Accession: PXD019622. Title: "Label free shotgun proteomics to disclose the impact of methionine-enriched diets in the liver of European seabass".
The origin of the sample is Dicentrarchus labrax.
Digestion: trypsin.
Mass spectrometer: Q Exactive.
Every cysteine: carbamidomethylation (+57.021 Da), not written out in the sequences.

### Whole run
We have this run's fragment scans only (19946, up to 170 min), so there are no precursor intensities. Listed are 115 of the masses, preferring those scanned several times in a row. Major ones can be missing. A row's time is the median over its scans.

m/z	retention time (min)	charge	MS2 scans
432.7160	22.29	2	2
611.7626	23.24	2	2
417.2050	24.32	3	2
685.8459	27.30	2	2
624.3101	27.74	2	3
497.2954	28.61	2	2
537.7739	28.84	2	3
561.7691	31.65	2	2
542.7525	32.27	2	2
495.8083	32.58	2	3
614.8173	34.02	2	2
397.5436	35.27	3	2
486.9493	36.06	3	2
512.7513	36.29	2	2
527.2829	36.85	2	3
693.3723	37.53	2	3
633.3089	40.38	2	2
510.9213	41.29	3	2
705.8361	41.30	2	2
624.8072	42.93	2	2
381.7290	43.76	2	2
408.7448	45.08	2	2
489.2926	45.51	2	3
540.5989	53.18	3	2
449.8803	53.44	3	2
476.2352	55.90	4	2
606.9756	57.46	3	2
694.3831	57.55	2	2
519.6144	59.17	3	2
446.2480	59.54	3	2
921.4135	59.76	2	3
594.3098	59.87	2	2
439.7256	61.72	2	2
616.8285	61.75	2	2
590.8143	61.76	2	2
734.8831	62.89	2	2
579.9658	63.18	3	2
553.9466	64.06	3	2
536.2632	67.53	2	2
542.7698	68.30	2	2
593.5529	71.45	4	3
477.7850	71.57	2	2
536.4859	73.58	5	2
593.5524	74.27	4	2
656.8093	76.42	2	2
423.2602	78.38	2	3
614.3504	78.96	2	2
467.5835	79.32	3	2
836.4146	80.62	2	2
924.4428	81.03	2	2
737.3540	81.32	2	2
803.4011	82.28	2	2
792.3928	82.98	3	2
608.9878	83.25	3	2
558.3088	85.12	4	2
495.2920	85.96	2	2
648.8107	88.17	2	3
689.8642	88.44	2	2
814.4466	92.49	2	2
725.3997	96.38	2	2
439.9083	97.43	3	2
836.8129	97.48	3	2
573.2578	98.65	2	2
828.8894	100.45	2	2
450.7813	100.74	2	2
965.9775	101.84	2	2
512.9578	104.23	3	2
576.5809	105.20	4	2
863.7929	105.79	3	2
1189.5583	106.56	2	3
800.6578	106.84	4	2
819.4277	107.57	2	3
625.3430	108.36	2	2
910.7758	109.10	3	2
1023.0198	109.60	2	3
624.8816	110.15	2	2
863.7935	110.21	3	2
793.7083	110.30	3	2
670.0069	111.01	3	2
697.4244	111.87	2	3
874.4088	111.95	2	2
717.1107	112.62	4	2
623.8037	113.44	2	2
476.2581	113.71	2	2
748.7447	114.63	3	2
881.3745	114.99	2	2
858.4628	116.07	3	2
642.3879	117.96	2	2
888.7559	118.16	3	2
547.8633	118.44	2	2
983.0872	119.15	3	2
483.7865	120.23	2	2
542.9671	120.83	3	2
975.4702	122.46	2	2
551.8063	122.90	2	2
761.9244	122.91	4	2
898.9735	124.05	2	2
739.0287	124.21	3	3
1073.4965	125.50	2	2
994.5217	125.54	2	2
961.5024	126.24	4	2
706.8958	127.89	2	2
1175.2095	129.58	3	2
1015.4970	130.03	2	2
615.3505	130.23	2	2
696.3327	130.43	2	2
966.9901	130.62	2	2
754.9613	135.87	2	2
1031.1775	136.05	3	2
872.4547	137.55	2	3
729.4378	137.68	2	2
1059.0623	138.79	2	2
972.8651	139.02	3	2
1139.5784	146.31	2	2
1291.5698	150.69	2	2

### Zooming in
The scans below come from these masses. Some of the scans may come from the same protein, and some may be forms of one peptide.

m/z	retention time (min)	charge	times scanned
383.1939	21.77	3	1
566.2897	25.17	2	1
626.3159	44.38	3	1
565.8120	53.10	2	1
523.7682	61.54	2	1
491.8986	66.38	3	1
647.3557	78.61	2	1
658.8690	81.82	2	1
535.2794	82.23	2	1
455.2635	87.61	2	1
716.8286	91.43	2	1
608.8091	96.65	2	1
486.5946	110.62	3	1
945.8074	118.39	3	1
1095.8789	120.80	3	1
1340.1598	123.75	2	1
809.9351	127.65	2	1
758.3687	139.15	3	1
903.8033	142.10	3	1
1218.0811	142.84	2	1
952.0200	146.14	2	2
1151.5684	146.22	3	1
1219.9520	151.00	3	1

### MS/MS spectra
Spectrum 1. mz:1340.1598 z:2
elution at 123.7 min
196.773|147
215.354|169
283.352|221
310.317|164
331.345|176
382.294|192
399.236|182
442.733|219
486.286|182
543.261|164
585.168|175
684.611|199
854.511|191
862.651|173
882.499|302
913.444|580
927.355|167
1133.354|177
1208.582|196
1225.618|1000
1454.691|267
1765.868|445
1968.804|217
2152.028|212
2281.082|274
Assignment: RLEAELGIPMDQVTPDEMTYLTR as its M+1 isotope 55%; alternatively RLEAELGIPMDQ[Deamidated]VTPDEMTYLTR 5%; alternatively something unlisted 40%
The extra dalton could be deamidation or an isotope peak.
From: isopentenyl-diphosphate Delta-isomerase (idi1, A0A8P4G3Q9), if the peptide is right
Fragment ions, assuming the first:
mz,ion
1225.618,b11
913.444,y7
1765.868,b16
882.499,b8
1208.582,b11-NH3
399.236,b3

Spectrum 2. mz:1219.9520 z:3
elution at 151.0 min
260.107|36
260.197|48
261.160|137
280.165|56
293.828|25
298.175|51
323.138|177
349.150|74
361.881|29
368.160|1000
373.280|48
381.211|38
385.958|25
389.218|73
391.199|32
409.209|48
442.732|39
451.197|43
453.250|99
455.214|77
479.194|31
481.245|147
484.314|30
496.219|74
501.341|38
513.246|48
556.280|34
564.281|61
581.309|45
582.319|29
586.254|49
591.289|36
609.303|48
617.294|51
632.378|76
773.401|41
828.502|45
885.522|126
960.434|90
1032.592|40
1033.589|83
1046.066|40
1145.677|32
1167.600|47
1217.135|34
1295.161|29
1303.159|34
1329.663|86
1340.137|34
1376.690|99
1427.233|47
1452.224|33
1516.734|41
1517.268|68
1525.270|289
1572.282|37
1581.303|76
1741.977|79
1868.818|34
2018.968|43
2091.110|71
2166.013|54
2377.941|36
Assignment: GYFIQPTVFGDVEDNMTIAREEIFGPVMQILK 90%
From: aldehyde dehydrogenase (NAD(+)) (LOC127367446, A0A8C4I7D7)
Fragment ions:
mz,ion
368.160,b3
1525.270,y27++
481.245,b4
261.160,int. FI
885.522,y8
1376.690,y24++
453.250,a4
632.378,y5
389.218,int. FIQ
280.165,int. PTV-H2O
298.175,int. PTV
617.294,int. PTVFGD
609.303,b5
373.280,y3
260.197,y2
1167.600,y20++
581.309,a5
828.502,y7
1032.592,y9
501.341,y4
591.289,b5-H2O
260.107,int. MQ
1217.135,y21++
1303.159,y23++
1145.677,y10
484.314,y4-NH3

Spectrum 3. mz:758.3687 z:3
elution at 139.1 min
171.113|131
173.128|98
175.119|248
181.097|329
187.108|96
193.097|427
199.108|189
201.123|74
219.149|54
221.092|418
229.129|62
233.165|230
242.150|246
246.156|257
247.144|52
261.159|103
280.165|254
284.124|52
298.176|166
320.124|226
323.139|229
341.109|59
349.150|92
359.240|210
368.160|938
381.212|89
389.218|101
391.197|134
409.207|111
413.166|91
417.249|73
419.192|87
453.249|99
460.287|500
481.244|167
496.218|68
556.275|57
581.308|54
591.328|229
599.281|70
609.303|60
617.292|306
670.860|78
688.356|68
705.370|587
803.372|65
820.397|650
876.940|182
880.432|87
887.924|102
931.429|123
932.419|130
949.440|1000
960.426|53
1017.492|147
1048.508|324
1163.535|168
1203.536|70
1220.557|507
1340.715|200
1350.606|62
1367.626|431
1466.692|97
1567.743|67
Against scan 2, this peptide measures about 1384.75 Da lighter. The peaks in common include scan 2's b3, b4 and b5.
Assignment: GYFIQPTVFGDVEDNMTIAR 99%
From: aldehyde dehydrogenase (NAD(+)) (LOC127367446, A0A8C4I7D7)
Fragment ions:
mz,ion
949.440,y8
368.160,b3
820.397,y7
705.370,y6
1220.557,y11
460.287,y4
1367.626,y12
193.097,a2
221.092,b2
181.097,int. PT-H2O
1048.508,y9
617.292,int. PTVFGD
246.156,y2
280.165,int. PTV-H2O
175.119,y1
242.150,int. IQ
233.165,int. FI-CO
591.328,y5
320.124,int. FGD
359.240,y3
199.108,int. PT
1163.535,y10
481.244,b4
298.176,int. PTV
171.113,int. PT-CO
932.419,y8-NH3
931.429,y8-H2O
261.159,int. FI
887.924,y16-H2O++
389.218,int. FIQ
453.249,a4
173.128,int. TV-CO
1466.692,y13
419.192,int. VFGD
201.123,int. TV
1203.536,y11-NH3
1567.743,y14
803.372,y7-NH3
229.129,y2-NH3
1350.606,y12-NH3
609.303,b5
581.308,a5
219.149,int. VF-CO
247.144,int. VF

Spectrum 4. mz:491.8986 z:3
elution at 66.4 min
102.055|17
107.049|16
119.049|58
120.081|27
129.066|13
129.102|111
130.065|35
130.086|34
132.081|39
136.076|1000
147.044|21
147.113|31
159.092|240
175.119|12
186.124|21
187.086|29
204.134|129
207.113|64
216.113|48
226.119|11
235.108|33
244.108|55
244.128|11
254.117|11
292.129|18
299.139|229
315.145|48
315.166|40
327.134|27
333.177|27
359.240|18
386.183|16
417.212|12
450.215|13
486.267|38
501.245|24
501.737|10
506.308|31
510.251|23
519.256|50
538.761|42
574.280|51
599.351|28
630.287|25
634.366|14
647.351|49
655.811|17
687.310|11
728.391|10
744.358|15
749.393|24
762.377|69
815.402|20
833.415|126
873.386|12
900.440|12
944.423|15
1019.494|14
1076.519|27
Assignment: YYAGWADKWEGK 99%
From: aldehyde dehydrogenase (NAD(+)) (LOC127367446, A0A8C4I7D7)
Fragment ions:
mz,ion
136.076,imm. Y
159.092,imm. W
299.139,a2
204.134,y2
833.415,y7
129.102,y1-H2O
762.377,y6
207.113,int. YA-CO
244.108,int. GW
574.280,y10++
519.256,y4
647.351,y5
315.145,int. AGW
216.113,int. GW-CO
538.761,y9++
315.166,y3-H2O
130.086,y1-NH3
235.108,int. YA
147.113,y1
1076.519,y9
333.177,y3
327.134,b2
501.245,y4-H2O
510.251,y8++
186.124,y2-H2O
815.402,y7-H2O
292.129,int. YAG
655.811,y11++
102.055,imm. E
386.183,int. AGWA
1019.494,y8
129.066,int. AG
417.212,y7++
244.128,int. DK
501.737,y8-NH3++

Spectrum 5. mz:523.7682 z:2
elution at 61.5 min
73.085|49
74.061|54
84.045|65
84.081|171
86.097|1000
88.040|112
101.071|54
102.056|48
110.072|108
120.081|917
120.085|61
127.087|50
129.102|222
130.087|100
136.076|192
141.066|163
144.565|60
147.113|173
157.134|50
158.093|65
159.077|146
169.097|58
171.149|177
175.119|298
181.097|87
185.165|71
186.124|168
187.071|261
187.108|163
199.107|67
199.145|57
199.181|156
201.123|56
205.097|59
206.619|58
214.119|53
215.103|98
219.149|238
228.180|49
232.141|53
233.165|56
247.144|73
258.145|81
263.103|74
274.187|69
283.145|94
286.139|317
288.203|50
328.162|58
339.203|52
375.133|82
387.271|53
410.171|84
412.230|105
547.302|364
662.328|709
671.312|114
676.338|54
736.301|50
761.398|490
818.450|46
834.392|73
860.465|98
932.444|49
Assignment: ADVVDCIVR 99%
From: Staphylococcal nuclease domain-containing protein (snd1, A0A8P4FZI6)
Fragment ions:
mz,ion
86.097,imm. L/I
662.328,y5
761.398,y6
547.302,y4
286.139,b3
175.119,y1
187.071,b2
171.149,int. VV-CO
187.108,int. DV-CO
159.077,a2
88.040,imm. D
215.103,int. DV
860.465,y7
375.133,int. VDC
258.145,a3
274.187,y2
158.093,y1-NH3
199.145,int. VV
387.271,y3

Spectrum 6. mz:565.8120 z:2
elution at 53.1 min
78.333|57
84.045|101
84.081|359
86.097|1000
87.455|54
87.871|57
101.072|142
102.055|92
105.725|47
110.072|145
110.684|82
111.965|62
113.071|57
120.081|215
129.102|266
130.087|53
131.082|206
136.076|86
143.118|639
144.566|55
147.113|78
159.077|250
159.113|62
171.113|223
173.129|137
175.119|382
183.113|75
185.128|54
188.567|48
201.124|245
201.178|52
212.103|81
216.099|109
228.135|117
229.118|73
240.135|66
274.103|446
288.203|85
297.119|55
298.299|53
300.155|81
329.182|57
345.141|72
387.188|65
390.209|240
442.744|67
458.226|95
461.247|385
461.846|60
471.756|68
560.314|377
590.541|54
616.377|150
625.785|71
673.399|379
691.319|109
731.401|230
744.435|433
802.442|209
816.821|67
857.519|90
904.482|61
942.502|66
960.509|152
Assignment: SADIALVAGGTR 99%
From: Large ribosomal subunit protein uL2m (mrpl2, A0A8C4IIZ2)
Fragment ions:
mz,ion
86.097,imm. L/I
143.118,int. VA-CO
274.103,b3
744.435,y8
461.247,y5
175.119,y1
673.399,y7
560.314,y6
159.077,b2
201.124,int. DI-CO
390.209,y4
171.113,int. VA
131.082,a2
228.135,int. VAG
216.099,int. GGT
458.226,b5
857.519,y9
300.155,int. ADI
229.118,int. DI
387.188,b4
185.128,int. IA

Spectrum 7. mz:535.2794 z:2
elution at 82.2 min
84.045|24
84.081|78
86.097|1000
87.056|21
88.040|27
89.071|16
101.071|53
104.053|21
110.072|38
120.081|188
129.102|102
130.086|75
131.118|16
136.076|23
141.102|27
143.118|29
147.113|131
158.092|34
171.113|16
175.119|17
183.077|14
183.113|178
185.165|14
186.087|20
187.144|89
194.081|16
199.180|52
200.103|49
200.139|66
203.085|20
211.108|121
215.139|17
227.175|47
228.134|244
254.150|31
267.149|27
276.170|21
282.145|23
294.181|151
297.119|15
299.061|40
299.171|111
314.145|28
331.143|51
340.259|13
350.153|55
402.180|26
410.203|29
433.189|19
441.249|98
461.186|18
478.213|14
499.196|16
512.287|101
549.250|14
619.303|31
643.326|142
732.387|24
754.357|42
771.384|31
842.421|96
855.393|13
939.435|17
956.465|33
Assignment: LNAQMAFFK 99%
From: Sterol carrier protein 2 (scp2a, A0A8P4KG57)
Fragment ions:
mz,ion
86.097,imm. L/I
228.134,b2
120.081,imm. F
294.181,y2
643.326,y5
147.113,y1
211.108,b2-NH3
299.171,b3
129.102,y1-H2O
512.287,y4
441.249,y3
842.421,y7
84.081,imm. K-NH3
130.086,y1-NH3
200.139,a2
350.153,int. MAF
101.071,imm. Q
331.143,int. AQM
200.103,int. AQ
754.357,y6-NH3
158.092,int. NA-CO
956.465,y8
771.384,y6
410.203,b4-NH3
314.145,int. NAQ
402.180,int. AQMA
84.045,imm. Q-NH3
282.145,b3-NH3
87.056,imm. N
104.053,imm. M
276.170,y2-H2O
186.087,int. NA
203.085,int. MA
939.435,y8-NH3
478.213,int. QMAF

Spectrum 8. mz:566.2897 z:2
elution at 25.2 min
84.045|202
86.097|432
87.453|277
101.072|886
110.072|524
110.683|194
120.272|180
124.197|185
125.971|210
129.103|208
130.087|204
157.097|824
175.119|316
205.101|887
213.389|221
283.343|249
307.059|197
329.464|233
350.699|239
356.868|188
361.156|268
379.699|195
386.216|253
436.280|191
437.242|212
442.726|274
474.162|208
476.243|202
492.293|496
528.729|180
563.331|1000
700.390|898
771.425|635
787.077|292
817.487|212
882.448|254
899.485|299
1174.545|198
Assignment: TMQAHAAVFR 99%
From: Succinate dehydrogenase [ubiquinone] flavoprotein subunit, mitochondrial (A0A8C4GFF4)
Fragment ions:
mz,ion
563.331,y5
700.390,y6
205.101,a2
101.072,imm. Q
771.425,y7
110.072,imm. H
492.293,y4
175.119,y1
899.485,y8
361.156,b3
386.216,y7++
350.699,y6++
84.045,imm. Q-NH3

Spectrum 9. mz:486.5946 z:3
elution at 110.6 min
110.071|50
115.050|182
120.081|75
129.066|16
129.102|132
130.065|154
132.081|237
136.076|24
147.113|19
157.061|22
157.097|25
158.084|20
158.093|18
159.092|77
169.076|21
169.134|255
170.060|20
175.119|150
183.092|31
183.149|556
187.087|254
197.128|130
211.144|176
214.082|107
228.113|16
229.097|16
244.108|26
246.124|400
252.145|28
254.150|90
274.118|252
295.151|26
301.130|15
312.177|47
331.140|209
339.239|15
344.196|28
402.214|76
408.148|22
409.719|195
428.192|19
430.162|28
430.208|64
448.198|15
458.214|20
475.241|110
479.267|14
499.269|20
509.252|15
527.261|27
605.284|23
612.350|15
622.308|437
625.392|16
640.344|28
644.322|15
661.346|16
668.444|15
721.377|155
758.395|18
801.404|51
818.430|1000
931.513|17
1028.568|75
Assignment: SWGVPIPVFYHR 99%
From: Isoleucine--tRNA ligase, mitochondrial (iars2, A0A8C4GS66)
Fragment ions:
mz,ion
818.430,y6
183.149,int. PI-CO
622.308,y4
246.124,a2
169.134,int. VP-CO
274.118,b2
331.140,b3
409.719,y6++
211.144,int. PI
721.377,y5
175.119,y1
129.102,int. GV-CO
197.128,int. VP
475.241,y3
254.150,int. GVP
159.092,imm. W
402.214,a4
120.081,imm. F
1028.568,y8
430.208,b4
801.404,y6-NH3
110.071,imm. H
312.177,y2
640.344,b6
344.196,int. PVF
527.261,b5
295.151,y2-NH3
244.108,int. WG
157.097,int. GV
136.076,imm. Y
605.284,y4-NH3
499.269,a5
458.214,y3-NH3
158.093,y1-NH3
931.513,y7
301.130,int. YH
448.198,int. FYH
509.252,b5-H2O
644.322,int. PVFYH
612.350,a6

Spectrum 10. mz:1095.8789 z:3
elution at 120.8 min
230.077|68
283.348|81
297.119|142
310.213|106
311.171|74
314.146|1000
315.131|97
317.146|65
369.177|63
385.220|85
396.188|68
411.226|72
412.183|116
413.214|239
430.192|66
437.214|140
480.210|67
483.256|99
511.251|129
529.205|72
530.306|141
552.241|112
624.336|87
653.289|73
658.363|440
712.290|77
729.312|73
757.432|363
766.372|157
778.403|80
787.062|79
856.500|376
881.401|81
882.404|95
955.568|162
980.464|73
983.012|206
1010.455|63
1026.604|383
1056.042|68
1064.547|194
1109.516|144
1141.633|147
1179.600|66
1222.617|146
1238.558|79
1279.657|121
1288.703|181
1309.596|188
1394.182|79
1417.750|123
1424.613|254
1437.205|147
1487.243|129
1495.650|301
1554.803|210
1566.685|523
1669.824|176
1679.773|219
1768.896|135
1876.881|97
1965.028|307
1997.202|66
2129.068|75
Assignment: NAQVSNDISTQYPVVDHEFDAVVVGAGGAGLR 99%
From: Succinate dehydrogenase [ubiquinone] flavoprotein subunit, mitochondrial (A0A8C4GFF4)
Fragment ions:
mz,ion
314.146,b3
658.363,y8
1026.604,y12
856.500,y10
757.432,y9
1965.028,y20
413.214,b4
1554.803,y16
983.012,y20++
1064.547,y21++
1288.703,y14
1669.824,y17
955.568,y11
1141.633,y13
1437.205,y28++
1222.617,y24++
297.119,b3-NH3
530.306,y6
1768.896,y18
1417.750,y15
385.220,a4
712.290,b7-NH3
729.312,b7
411.226,int. PVVD
529.205,int. DHEF
230.077,int. ND
396.188,b4-NH3
1056.042,y21-NH3++
480.210,int. STQY
430.192,int. SNDI
317.146,int. STQ
Apparently also in the isolation window: AENPVIAADAEEVDLTDFDR, 2+, precursor 1095.51. Ions: b3 315.131, b4 412.183, y3 437.214, b5 511.251, y4 552.241, b6 624.336, y5 653.289, y6 766.372, y7 881.401, y8 980.464, y9 1109.516, y10 1238.558, y11 1309.596, y12 1424.613, y13 1495.650, y14 1566.685, y15 1679.773

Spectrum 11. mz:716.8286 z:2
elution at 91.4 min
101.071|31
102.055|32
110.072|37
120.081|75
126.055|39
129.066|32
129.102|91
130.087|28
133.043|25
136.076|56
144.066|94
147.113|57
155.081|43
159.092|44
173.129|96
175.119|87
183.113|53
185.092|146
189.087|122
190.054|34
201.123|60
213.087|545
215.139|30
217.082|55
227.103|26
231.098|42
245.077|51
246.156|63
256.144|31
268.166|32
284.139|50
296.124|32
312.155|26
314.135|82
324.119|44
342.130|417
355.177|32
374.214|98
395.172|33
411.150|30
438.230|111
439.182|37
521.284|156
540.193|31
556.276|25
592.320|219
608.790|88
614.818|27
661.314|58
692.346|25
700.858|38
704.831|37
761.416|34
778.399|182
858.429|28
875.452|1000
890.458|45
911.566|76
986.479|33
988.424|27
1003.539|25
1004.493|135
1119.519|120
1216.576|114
Assignment: DTPDEPWAFQAR 99%
From: Staphylococcal nuclease domain-containing protein (snd1, A0A8P4FZI6)
Fragment ions:
mz,ion
875.452,y7
213.087,int. PD
342.130,int. PDE
592.320,y5
778.399,y6
521.284,y4
185.092,int. PD-CO
1004.493,y8
189.087,a2
1119.519,y9
1216.576,y10
438.230,y7++
374.214,y3
608.790,y10++
175.119,y1
314.135,b3
120.081,imm. F
246.156,y2
217.082,b2
245.077,int. DE
284.139,int. PW
324.119,int. PDE-H2O
159.092,imm. W
439.182,int. PDEP
986.479,y8-H2O
102.055,imm. E
296.124,b3-H2O
355.177,int. PWA
101.071,imm. Q
256.144,int. PW-CO
540.193,b5-H2O
411.150,b4-H2O
858.429,y7-NH3
227.103,int. EP

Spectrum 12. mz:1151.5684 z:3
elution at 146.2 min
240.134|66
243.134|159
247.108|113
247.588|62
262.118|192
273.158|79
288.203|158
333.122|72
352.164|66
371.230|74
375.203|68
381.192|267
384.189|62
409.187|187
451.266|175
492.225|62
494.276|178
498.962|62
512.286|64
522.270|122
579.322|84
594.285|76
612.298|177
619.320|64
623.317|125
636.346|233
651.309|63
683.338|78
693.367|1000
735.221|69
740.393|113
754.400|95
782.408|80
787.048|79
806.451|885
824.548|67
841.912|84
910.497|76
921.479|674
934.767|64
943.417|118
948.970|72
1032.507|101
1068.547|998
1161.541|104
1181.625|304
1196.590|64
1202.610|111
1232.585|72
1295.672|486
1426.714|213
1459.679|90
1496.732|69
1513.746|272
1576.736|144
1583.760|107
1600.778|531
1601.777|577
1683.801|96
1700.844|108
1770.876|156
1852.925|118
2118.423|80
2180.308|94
Assignment: GFGFIEYEKPQSALDAVSSMNLFDLGGQYLR 99%
From: Poly(U) binding splicing factor 60 (A0A8C4ETI3)
Fragment ions:
mz,ion
693.367,y6
1068.547,y9
806.451,y7
921.479,y8
1601.777,y14 iso1
1600.778,y14
1295.672,y11
1181.625,y10
1513.746,y13
381.192,a4
636.346,y5
1426.714,y12
262.118,b3
409.187,b4
494.276,a5
612.298,int. PQSALD
451.266,y3
243.134,int. IE
288.203,y2
1770.876,y16
623.317,a6
522.270,b5
1852.925,b17
943.417,b8
1583.760,y14-NH3
841.912,b15++
579.322,y4
333.122,int. SMN
1496.732,y13-NH3
375.203,int. NLF
352.164,int. FGF
619.320,y5-NH3
651.309,b6
384.189,int. PQSA

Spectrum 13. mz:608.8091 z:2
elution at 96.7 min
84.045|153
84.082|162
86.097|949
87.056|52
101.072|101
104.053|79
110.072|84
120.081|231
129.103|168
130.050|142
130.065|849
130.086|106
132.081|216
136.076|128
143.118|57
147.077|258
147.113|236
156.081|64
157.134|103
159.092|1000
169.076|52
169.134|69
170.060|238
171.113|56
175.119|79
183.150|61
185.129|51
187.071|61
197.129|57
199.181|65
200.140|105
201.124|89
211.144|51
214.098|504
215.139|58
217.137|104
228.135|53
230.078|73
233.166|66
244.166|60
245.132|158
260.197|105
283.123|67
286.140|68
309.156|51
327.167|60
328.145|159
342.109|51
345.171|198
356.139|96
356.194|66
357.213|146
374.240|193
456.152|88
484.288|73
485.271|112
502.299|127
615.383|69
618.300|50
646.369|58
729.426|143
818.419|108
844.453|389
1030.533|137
Assignment: WWDNLQNLK 99%
From: isopentenyl-diphosphate Delta-isomerase (idi1, A0A8P4G3Q9)
Fragment ions:
mz,ion
159.092,imm. W
86.097,imm. L/I
844.453,y7
147.113,y1
345.171,a2
374.240,y3
129.103,y1-H2O
84.082,imm. K-NH3
84.045,imm. Q-NH3
357.213,y3-NH3
729.426,y6
1030.533,y8
502.299,y4
485.271,y4-NH3
130.086,y1-NH3
260.197,y2
101.072,imm. Q
484.288,y4-H2O
615.383,y5
356.194,int. NLQ
87.056,imm. N

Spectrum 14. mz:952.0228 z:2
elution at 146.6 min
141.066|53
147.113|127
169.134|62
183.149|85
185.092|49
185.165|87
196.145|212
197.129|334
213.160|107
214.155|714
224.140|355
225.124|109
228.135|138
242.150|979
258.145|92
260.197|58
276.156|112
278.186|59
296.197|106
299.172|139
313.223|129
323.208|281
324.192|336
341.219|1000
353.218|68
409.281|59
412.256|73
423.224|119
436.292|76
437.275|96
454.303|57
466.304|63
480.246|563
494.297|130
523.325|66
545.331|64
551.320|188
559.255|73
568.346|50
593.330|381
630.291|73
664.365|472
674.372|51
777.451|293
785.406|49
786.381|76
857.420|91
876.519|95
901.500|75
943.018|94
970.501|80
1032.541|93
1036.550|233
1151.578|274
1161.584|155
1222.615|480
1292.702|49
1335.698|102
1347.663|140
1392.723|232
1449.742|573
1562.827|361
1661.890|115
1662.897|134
Assignment: QLVLGGLADCVLALGFEK 99%
From: Sterol carrier protein 2 (scp2a, A0A8P4KG57)
Fragment ions:
mz,ion
341.219,b3
242.150,b2
214.155,a2
1449.742,y14
480.246,y4
1222.615,y11
664.365,y6
593.330,y5
1562.827,y15
224.140,b2-H2O
324.192,b3-NH3
777.451,y7
323.208,b3-H2O
1151.578,y10
1036.550,y9
1392.723,y13
551.320,b6-NH3
299.172,int. GGLA
228.135,int. LGG
1662.897,y16 iso1
494.297,b5-NH3
313.223,a3
147.113,y1
423.224,y3
1661.890,y16
276.156,y2
225.124,b2-NH3
213.160,int. LV
1335.698,y12
437.275,b4-NH3
876.519,y8
943.018,prec-H2O++
258.145,y2-H2O
185.165,int. LV-CO
436.292,b4-H2O
454.303,b4
568.346,b6
1292.702,b13-H2O

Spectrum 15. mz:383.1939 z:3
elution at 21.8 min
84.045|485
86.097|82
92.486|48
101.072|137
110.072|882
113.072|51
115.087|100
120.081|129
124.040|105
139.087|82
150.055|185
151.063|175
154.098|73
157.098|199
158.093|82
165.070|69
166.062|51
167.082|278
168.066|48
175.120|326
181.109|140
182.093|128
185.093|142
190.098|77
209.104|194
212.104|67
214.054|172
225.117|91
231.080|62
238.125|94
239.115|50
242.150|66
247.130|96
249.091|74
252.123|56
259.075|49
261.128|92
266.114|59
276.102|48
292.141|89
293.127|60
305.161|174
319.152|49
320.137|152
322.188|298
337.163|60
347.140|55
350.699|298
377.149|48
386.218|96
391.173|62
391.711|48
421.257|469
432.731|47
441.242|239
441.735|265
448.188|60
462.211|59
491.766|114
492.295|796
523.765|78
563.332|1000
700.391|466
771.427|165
Relative to scan 8, the neutral mass is about 16.00 Da heavier. The peaks in common include that scan's y1, y4, y5, y6, y6++, y7 and y7++. Shifted by that mass: scan 8's b3 to 377.149.
Assignment: TM[Oxidation]QAHAAVFR 99%
From: Succinate dehydrogenase [ubiquinone] flavoprotein subunit, mitochondrial (A0A8C4GFF4)
Fragment ions:
mz,ion
563.332,y5
110.072,imm. H
492.295,y4
84.045,imm. Q-NH3
421.257,y3
700.391,y6
175.120,y1
322.188,y2
350.699,y6++
441.735,y8-NH3++
209.104,int. AH
305.161,y2-NH3
771.427,y7
185.093,b2-CH4SO
181.109,int. AH-CO
101.072,imm. Q
120.081,imm. F
491.766,y9-CH4SO++
386.218,y7++
158.093,y1-NH3
523.765,y9++
249.091,b2
242.150,int. AAV
231.080,b2-H2O
448.188,b4
337.163,int. QAH
293.127,b5++
347.140,int. M[Oxidation]QA
276.102,int. M[Oxidation]Q
377.149,b3

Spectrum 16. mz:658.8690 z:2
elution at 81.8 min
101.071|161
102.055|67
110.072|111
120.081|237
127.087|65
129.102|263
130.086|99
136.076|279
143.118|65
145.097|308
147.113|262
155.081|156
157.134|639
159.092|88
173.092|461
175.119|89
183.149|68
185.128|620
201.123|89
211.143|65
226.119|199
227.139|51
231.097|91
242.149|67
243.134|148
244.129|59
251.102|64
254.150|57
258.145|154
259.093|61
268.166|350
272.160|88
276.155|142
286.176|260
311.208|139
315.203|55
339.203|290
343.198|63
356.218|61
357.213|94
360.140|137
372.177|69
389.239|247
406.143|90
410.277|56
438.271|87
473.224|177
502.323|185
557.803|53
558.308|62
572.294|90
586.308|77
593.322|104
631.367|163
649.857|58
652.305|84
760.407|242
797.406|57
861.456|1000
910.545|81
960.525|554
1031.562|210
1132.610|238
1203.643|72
Assignment: LATAVTEELLEK 99%
From: RRM domain-containing protein (LOC127357946, A0A8C4DVD7)
Fragment ions:
mz,ion
861.456,y7
157.134,a2
185.128,b2
960.525,y8
173.092,int. AT
268.166,b3-H2O
145.097,int. AT-CO
339.203,b4-H2O
129.102,y1-H2O
147.113,y1
286.176,b3
389.239,y3
760.407,y6
1132.610,y10
1031.562,y9
226.119,int. ATA-H2O
502.323,y4
473.224,int. TEEL
631.367,y5
155.081,int. AT-H2O
258.145,y2-H2O
243.134,int. EL
276.155,y2
360.140,int. TEE
593.322,y11-H2O++
130.086,y1-NH3
357.213,b4
231.097,int. TE
201.123,int. VT
272.160,int. TAV
438.271,b5-H2O
1203.643,y11
372.177,int. EEL
102.055,imm. E
343.198,int. ATAV
558.308,y10-H2O++ iso1
356.218,int. ELL
259.093,int. EE
244.129,int. ATA
649.857,prec-H2O++
254.150,int. TAV-H2O
797.406,b8-H2O
557.803,y10-H2O++

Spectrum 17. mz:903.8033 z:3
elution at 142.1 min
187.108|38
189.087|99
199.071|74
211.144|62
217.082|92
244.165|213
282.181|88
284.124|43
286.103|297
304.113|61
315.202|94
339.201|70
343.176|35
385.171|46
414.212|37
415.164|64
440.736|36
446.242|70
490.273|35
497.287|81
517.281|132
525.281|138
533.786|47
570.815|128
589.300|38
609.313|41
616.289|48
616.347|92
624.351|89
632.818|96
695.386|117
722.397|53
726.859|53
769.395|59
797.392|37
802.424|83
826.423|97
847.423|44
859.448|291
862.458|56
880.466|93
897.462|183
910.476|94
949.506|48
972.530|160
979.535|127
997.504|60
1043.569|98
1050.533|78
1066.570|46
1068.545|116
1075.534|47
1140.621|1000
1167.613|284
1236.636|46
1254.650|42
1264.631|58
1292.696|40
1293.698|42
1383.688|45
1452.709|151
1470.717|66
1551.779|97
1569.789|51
Assignment: TSPLFNHLSAVSESVPALGWVAMAPK 99%
From: Adenylyl cyclase-associated protein (cap1, A0A8C4HAI2)
Fragment ions:
mz,ion
1140.621,y11
286.103,int. SES-H2O
859.448,y8
1167.613,b11
244.165,y2
972.530,y9
1452.709,b14-H2O
525.281,int. PALGW
517.281,y5
570.815,y11++
1068.545,b10
189.087,b2
1043.569,y10
1551.779,b15-H2O
315.202,y3
910.476,b8
616.347,y6
217.082,int. SE
624.351,int. PALGWV
282.181,int. PAL
802.424,y7
1050.533,b10-H2O
199.071,int. SE-H2O
446.242,y4
339.201,int. PALG
1470.717,b14
211.144,int. PL
304.113,int. SES
997.504,b9
769.395,a7
726.859,b14-H2O++
722.397,int. PLFNHL
1569.789,b15
1236.636,b12-H2O
1383.688,b13
1254.650,b12
609.313,int. PLFNH
187.108,int. VS
414.212,int. GWVA
797.392,b7
343.176,int. GWV

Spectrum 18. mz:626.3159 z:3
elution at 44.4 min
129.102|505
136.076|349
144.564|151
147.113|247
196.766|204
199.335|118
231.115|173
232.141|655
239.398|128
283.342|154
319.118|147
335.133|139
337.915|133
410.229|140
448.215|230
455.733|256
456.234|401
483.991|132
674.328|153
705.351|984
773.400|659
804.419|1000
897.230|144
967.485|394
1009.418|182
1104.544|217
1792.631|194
Assignment: KGQTCVVHYVGSLTDGR 90%
From: peptidylprolyl isomerase (fkbp1ab, A0A8P4KH14)
Fragment ions:
mz,ion
804.419,y8
705.351,y7
773.400,b7
232.141,y2
967.485,y9
136.076,imm. Y
455.733,b8++
448.215,y4
1104.544,y10
674.328,b6

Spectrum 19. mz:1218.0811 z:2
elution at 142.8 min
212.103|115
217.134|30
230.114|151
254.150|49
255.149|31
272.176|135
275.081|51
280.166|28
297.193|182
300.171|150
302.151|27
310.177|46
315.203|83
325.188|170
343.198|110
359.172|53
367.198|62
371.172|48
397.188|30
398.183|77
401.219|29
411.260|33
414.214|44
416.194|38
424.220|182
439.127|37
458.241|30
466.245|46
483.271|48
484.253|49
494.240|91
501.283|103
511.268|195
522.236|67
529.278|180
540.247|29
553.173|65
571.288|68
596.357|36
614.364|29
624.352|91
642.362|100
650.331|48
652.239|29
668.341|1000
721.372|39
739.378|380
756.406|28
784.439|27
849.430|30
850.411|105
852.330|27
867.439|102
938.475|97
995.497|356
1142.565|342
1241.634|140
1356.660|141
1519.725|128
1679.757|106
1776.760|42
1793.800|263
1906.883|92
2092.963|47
Assignment: AGTIWINCYDVFGAQAPFGGYK 99%
From: aldehyde dehydrogenase (NAD(+)) (LOC127367446, A0A8C4I7D7)
Fragment ions:
mz,ion
668.341,y6
739.378,y7
995.497,y10
1142.565,y11
1793.800,y16
511.268,b5-H2O
424.220,y4
529.278,b5
325.188,b4-H2O
230.114,b3
300.171,int. IW
1356.660,y13
1241.634,y12
272.176,int. IW-CO
1519.725,y14
212.103,b3-H2O
343.198,b4
1679.757,y15
850.411,y8-NH3
501.283,a5
867.439,y8
642.362,b6
938.475,y9
1906.883,y17
624.352,b6-H2O
315.203,a4
571.288,y5
522.236,int. PFGGY
553.173,int. NCYD
367.198,y3
359.172,int. PFGG
275.081,int. NC
2092.963,y18
310.177,y2
414.214,int. WIN
1776.760,y16-NH3
439.127,int. CYD
458.241,int. GTIW
401.219,int. TIW
614.364,a6
756.406,b7
302.151,int. PFG

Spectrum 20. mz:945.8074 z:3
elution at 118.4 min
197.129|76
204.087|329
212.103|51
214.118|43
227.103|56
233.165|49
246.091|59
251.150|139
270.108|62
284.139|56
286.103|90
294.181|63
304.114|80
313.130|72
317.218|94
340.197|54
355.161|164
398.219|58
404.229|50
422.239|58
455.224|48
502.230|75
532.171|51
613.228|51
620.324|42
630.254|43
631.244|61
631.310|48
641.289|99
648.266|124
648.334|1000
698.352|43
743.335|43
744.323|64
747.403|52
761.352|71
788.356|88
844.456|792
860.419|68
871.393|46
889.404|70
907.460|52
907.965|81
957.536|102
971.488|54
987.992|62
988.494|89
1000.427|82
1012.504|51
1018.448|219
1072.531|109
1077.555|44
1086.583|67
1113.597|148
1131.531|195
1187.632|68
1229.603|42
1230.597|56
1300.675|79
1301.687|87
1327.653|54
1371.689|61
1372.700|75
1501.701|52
Assignment: SSEMNVLVPNKDGEFTEIPVPEQFK as its M+1 isotope 98%
From: Adenylyl cyclase-associated protein (cap1, A0A8C4HAI2)
Fragment ions:
mz,ion
648.334,y5
844.456,y7
355.161,int. PEQ
648.266,b6
957.536,y8
641.289,int. PNKDGE
286.103,b3-H2O
988.494,y17++ iso1
304.114,b3
197.129,int. VP
502.230,int. PEQF
761.352,b7
1187.632,y10
860.419,b8
1086.583,y9
744.323,b7-NH3
294.181,y2
987.992,y17++
631.244,b6-NH3
246.091,int. MN
422.239,y3
227.103,int. PE
340.197,int. PNK
747.403,y6
532.171,b5-NH3
212.103,int. PN
404.229,y3-H2O
455.224,int. PNKD
631.310,y5-NH3
698.352,int. PVPEQF
214.118,int. NV
743.335,b7-H2O
630.254,b6-H2O

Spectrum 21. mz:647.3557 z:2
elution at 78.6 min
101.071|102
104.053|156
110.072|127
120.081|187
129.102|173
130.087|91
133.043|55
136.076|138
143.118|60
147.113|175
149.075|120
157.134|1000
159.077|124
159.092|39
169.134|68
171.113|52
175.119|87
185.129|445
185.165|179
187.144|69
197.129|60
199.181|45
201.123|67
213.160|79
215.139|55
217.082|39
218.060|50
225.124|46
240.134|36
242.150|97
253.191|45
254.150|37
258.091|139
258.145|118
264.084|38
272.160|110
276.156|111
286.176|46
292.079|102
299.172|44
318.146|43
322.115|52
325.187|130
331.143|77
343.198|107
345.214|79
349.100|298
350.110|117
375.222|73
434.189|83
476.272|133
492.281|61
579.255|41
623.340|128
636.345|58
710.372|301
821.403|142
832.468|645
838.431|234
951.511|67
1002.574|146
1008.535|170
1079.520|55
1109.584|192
Assignment: AITGLQSFTVEK 99%
From: Glutaryl-CoA dehydrogenase, mitochondrial (gcdha, A0A8C4GUT2)
Fragment ions:
mz,ion
157.134,a2
185.129,b2
710.372,y6
838.431,y7
1109.584,y10
120.081,imm. F
147.113,y1
129.102,y1-H2O
1008.535,y9
821.403,y7-NH3
476.272,y4
325.187,b4-H2O
623.340,y5
159.077,int. TG
258.145,y2-H2O
276.156,y2
272.160,int. ITG
343.198,b4
101.071,imm. Q
242.150,int. LQ
130.087,y1-NH3
375.222,y3
187.144,int. IT-CO
951.511,y8
201.123,int. TV
143.118,int. GL-CO
197.129,int. IT-H2O
215.139,int. IT
171.113,int. GL
286.176,b3
299.172,int. GLQ
254.150,int. ITG-H2O

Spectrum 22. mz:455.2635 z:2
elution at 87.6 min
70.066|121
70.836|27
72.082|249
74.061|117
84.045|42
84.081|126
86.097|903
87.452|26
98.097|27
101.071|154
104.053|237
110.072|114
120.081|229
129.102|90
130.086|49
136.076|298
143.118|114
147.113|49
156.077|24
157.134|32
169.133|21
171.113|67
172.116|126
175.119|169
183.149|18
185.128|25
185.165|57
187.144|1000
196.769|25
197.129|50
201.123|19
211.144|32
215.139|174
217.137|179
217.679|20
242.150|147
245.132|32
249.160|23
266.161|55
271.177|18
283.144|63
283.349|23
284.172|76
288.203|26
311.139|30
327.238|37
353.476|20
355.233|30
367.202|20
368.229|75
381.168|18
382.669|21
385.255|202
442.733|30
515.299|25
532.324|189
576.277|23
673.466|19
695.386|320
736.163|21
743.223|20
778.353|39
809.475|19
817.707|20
Assignment: TLYFPLR 99%
From: m7GpppX diphosphatase (dcps, A0A8C4EF07)
Fragment ions:
mz,ion
187.144,a2
86.097,imm. L/I
695.386,y5
136.076,imm. Y
120.081,imm. F
385.255,y3
532.324,y4
215.139,b2
175.119,y1
70.066,imm. P
74.061,a1
368.229,y3-NH3
283.144,int. YF-CO
197.129,b2-H2O
211.144,int. PL
311.139,int. YF
288.203,y2
515.299,y4-NH3
271.177,y2-NH3
183.149,int. PL-CO

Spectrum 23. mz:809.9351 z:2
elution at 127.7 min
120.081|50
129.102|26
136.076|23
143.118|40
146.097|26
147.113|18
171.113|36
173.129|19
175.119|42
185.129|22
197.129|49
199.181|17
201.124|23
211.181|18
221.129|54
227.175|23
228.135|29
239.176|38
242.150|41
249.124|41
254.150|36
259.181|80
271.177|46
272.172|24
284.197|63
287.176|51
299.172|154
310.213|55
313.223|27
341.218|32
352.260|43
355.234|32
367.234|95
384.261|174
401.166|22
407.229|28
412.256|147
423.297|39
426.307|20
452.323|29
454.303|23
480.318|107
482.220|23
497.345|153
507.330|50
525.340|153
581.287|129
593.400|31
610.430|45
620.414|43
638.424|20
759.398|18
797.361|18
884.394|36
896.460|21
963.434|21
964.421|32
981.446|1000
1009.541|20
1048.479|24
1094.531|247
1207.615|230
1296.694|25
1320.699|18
Assignment: AGLGILLPSTDVCFR 99%
From: 25-hydroxycholesterol 7-alpha-hydroxylase (LOC127360134, A0A8C4DWI2)
Fragment ions:
mz,ion
981.446,y8
1094.531,y9
1207.615,y10
384.261,a5
299.172,b4
525.340,b6
497.345,a6
412.256,b5
581.287,y4
284.197,int. LGI
120.081,imm. F
507.330,b6-H2O
271.177,a4
610.430,a7
620.414,b7-H2O
175.119,y1
242.150,b3
143.118,int. GL-CO
884.394,y7
171.113,int. GL
964.421,y8-NH3
341.218,int. GLGI
228.135,int. GLG
227.175,int. IL
482.220,y3
401.166,int. PSTD
963.434,y8-H2O
638.424,b7
1320.699,y11
797.361,y6
199.181,int. IL-CO

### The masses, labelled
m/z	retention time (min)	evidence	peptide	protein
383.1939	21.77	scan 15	TM[Oxidation]QAHAAVFR	Succinate dehydrogenase [ubiquinone] flavoprotein subunit, mitochondrial (A0A8C4GFF4)
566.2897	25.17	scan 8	TMQAHAAVFR	Succinate dehydrogenase [ubiquinone] flavoprotein subunit, mitochondrial (A0A8C4GFF4)
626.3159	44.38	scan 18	KGQTCVVHYVGSLTDGR	fkbp1ab
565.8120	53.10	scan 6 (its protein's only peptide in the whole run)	SADIALVAGGTR	mrpl2 (rests on one peptide)
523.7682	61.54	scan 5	ADVVDCIVR	snd1
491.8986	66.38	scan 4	YYAGWADKWEGK	aldehyde dehydrogenase (NAD(+)) (A0A8C4I7D7)
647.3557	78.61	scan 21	AITGLQSFTVEK	gcdha
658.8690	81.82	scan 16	LATAVTEELLEK	RRM domain-containing protein (A0A8C4DVD7)
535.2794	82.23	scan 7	LNAQMAFFK	scp2a
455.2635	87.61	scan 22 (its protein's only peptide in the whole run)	TLYFPLR	dcps (rests on one peptide)
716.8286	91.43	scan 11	DTPDEPWAFQAR	snd1
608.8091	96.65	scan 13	WWDNLQNLK	idi1
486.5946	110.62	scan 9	SWGVPIPVFYHR	iars2
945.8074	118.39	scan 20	SSEMNVLVPNKDGEFTEIPVPEQFK as its M+1 isotope	cap1
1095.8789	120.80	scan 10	NAQVSNDISTQYPVVDHEFDAVVVGAGGAGLR	Succinate dehydrogenase [ubiquinone] flavoprotein subunit, mitochondrial (A0A8C4GFF4)
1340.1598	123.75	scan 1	RLEAELGIPMDQVTPDEMTYLTR as its M+1 isotope (uncertain)	idi1, if the peptide is right
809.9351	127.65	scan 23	AGLGILLPSTDVCFR	25-hydroxycholesterol 7-alpha-hydroxylase (A0A8C4DWI2)
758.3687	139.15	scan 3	GYFIQPTVFGDVEDNMTIAR	aldehyde dehydrogenase (NAD(+)) (A0A8C4I7D7)
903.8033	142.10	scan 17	TSPLFNHLSAVSESVPALGWVAMAPK	cap1
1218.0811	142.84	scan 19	AGTIWINCYDVFGAQAPFGGYK	aldehyde dehydrogenase (NAD(+)) (A0A8C4I7D7)
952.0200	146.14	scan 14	QLVLGGLADCVLALGFEK	scp2a
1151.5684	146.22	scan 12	GFGFIEYEKPQSALDAVSSMNLFDLGGQYLR	Poly(U) binding splicing factor 60 (A0A8C4ETI3)
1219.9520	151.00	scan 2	GYFIQPTVFGDVEDNMTIAREEIFGPVMQILK	aldehyde dehydrogenase (NAD(+)) (A0A8C4I7D7)

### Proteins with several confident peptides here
- Scans 2, 3, 4 and 19: 4 peptides of aldehyde dehydrogenase (NAD(+)) (LOC127367446, A0A8C4I7D7). These scans cover residues 185-196, 432-463 and 502-523 of its 554 residues.
- Scans 5 and 11: 2 peptides of Staphylococcal nuclease domain-containing protein (snd1, A0A8P4FZI6). These scans cover residues 71-82 and 812-820 of its 911 residues.
- Scans 7 and 14: 2 peptides of Sterol carrier protein 2 (scp2a, A0A8P4KG57). These scans cover residues 86-103 and 487-495 of its 522 residues.
- Scans 8, 10 and 15: 2 peptides of Succinate dehydrogenase [ubiquinone] flavoprotein subunit, mitochondrial (A0A8C4GFF4). These scans cover residues 117-148 and 591-600 of its 737 residues.
- Scans 17 and 20: 2 peptides of Adenylyl cyclase-associated protein (cap1, A0A8C4HAI2). These scans cover residues 122-147 and 431-455 of its 472 residues.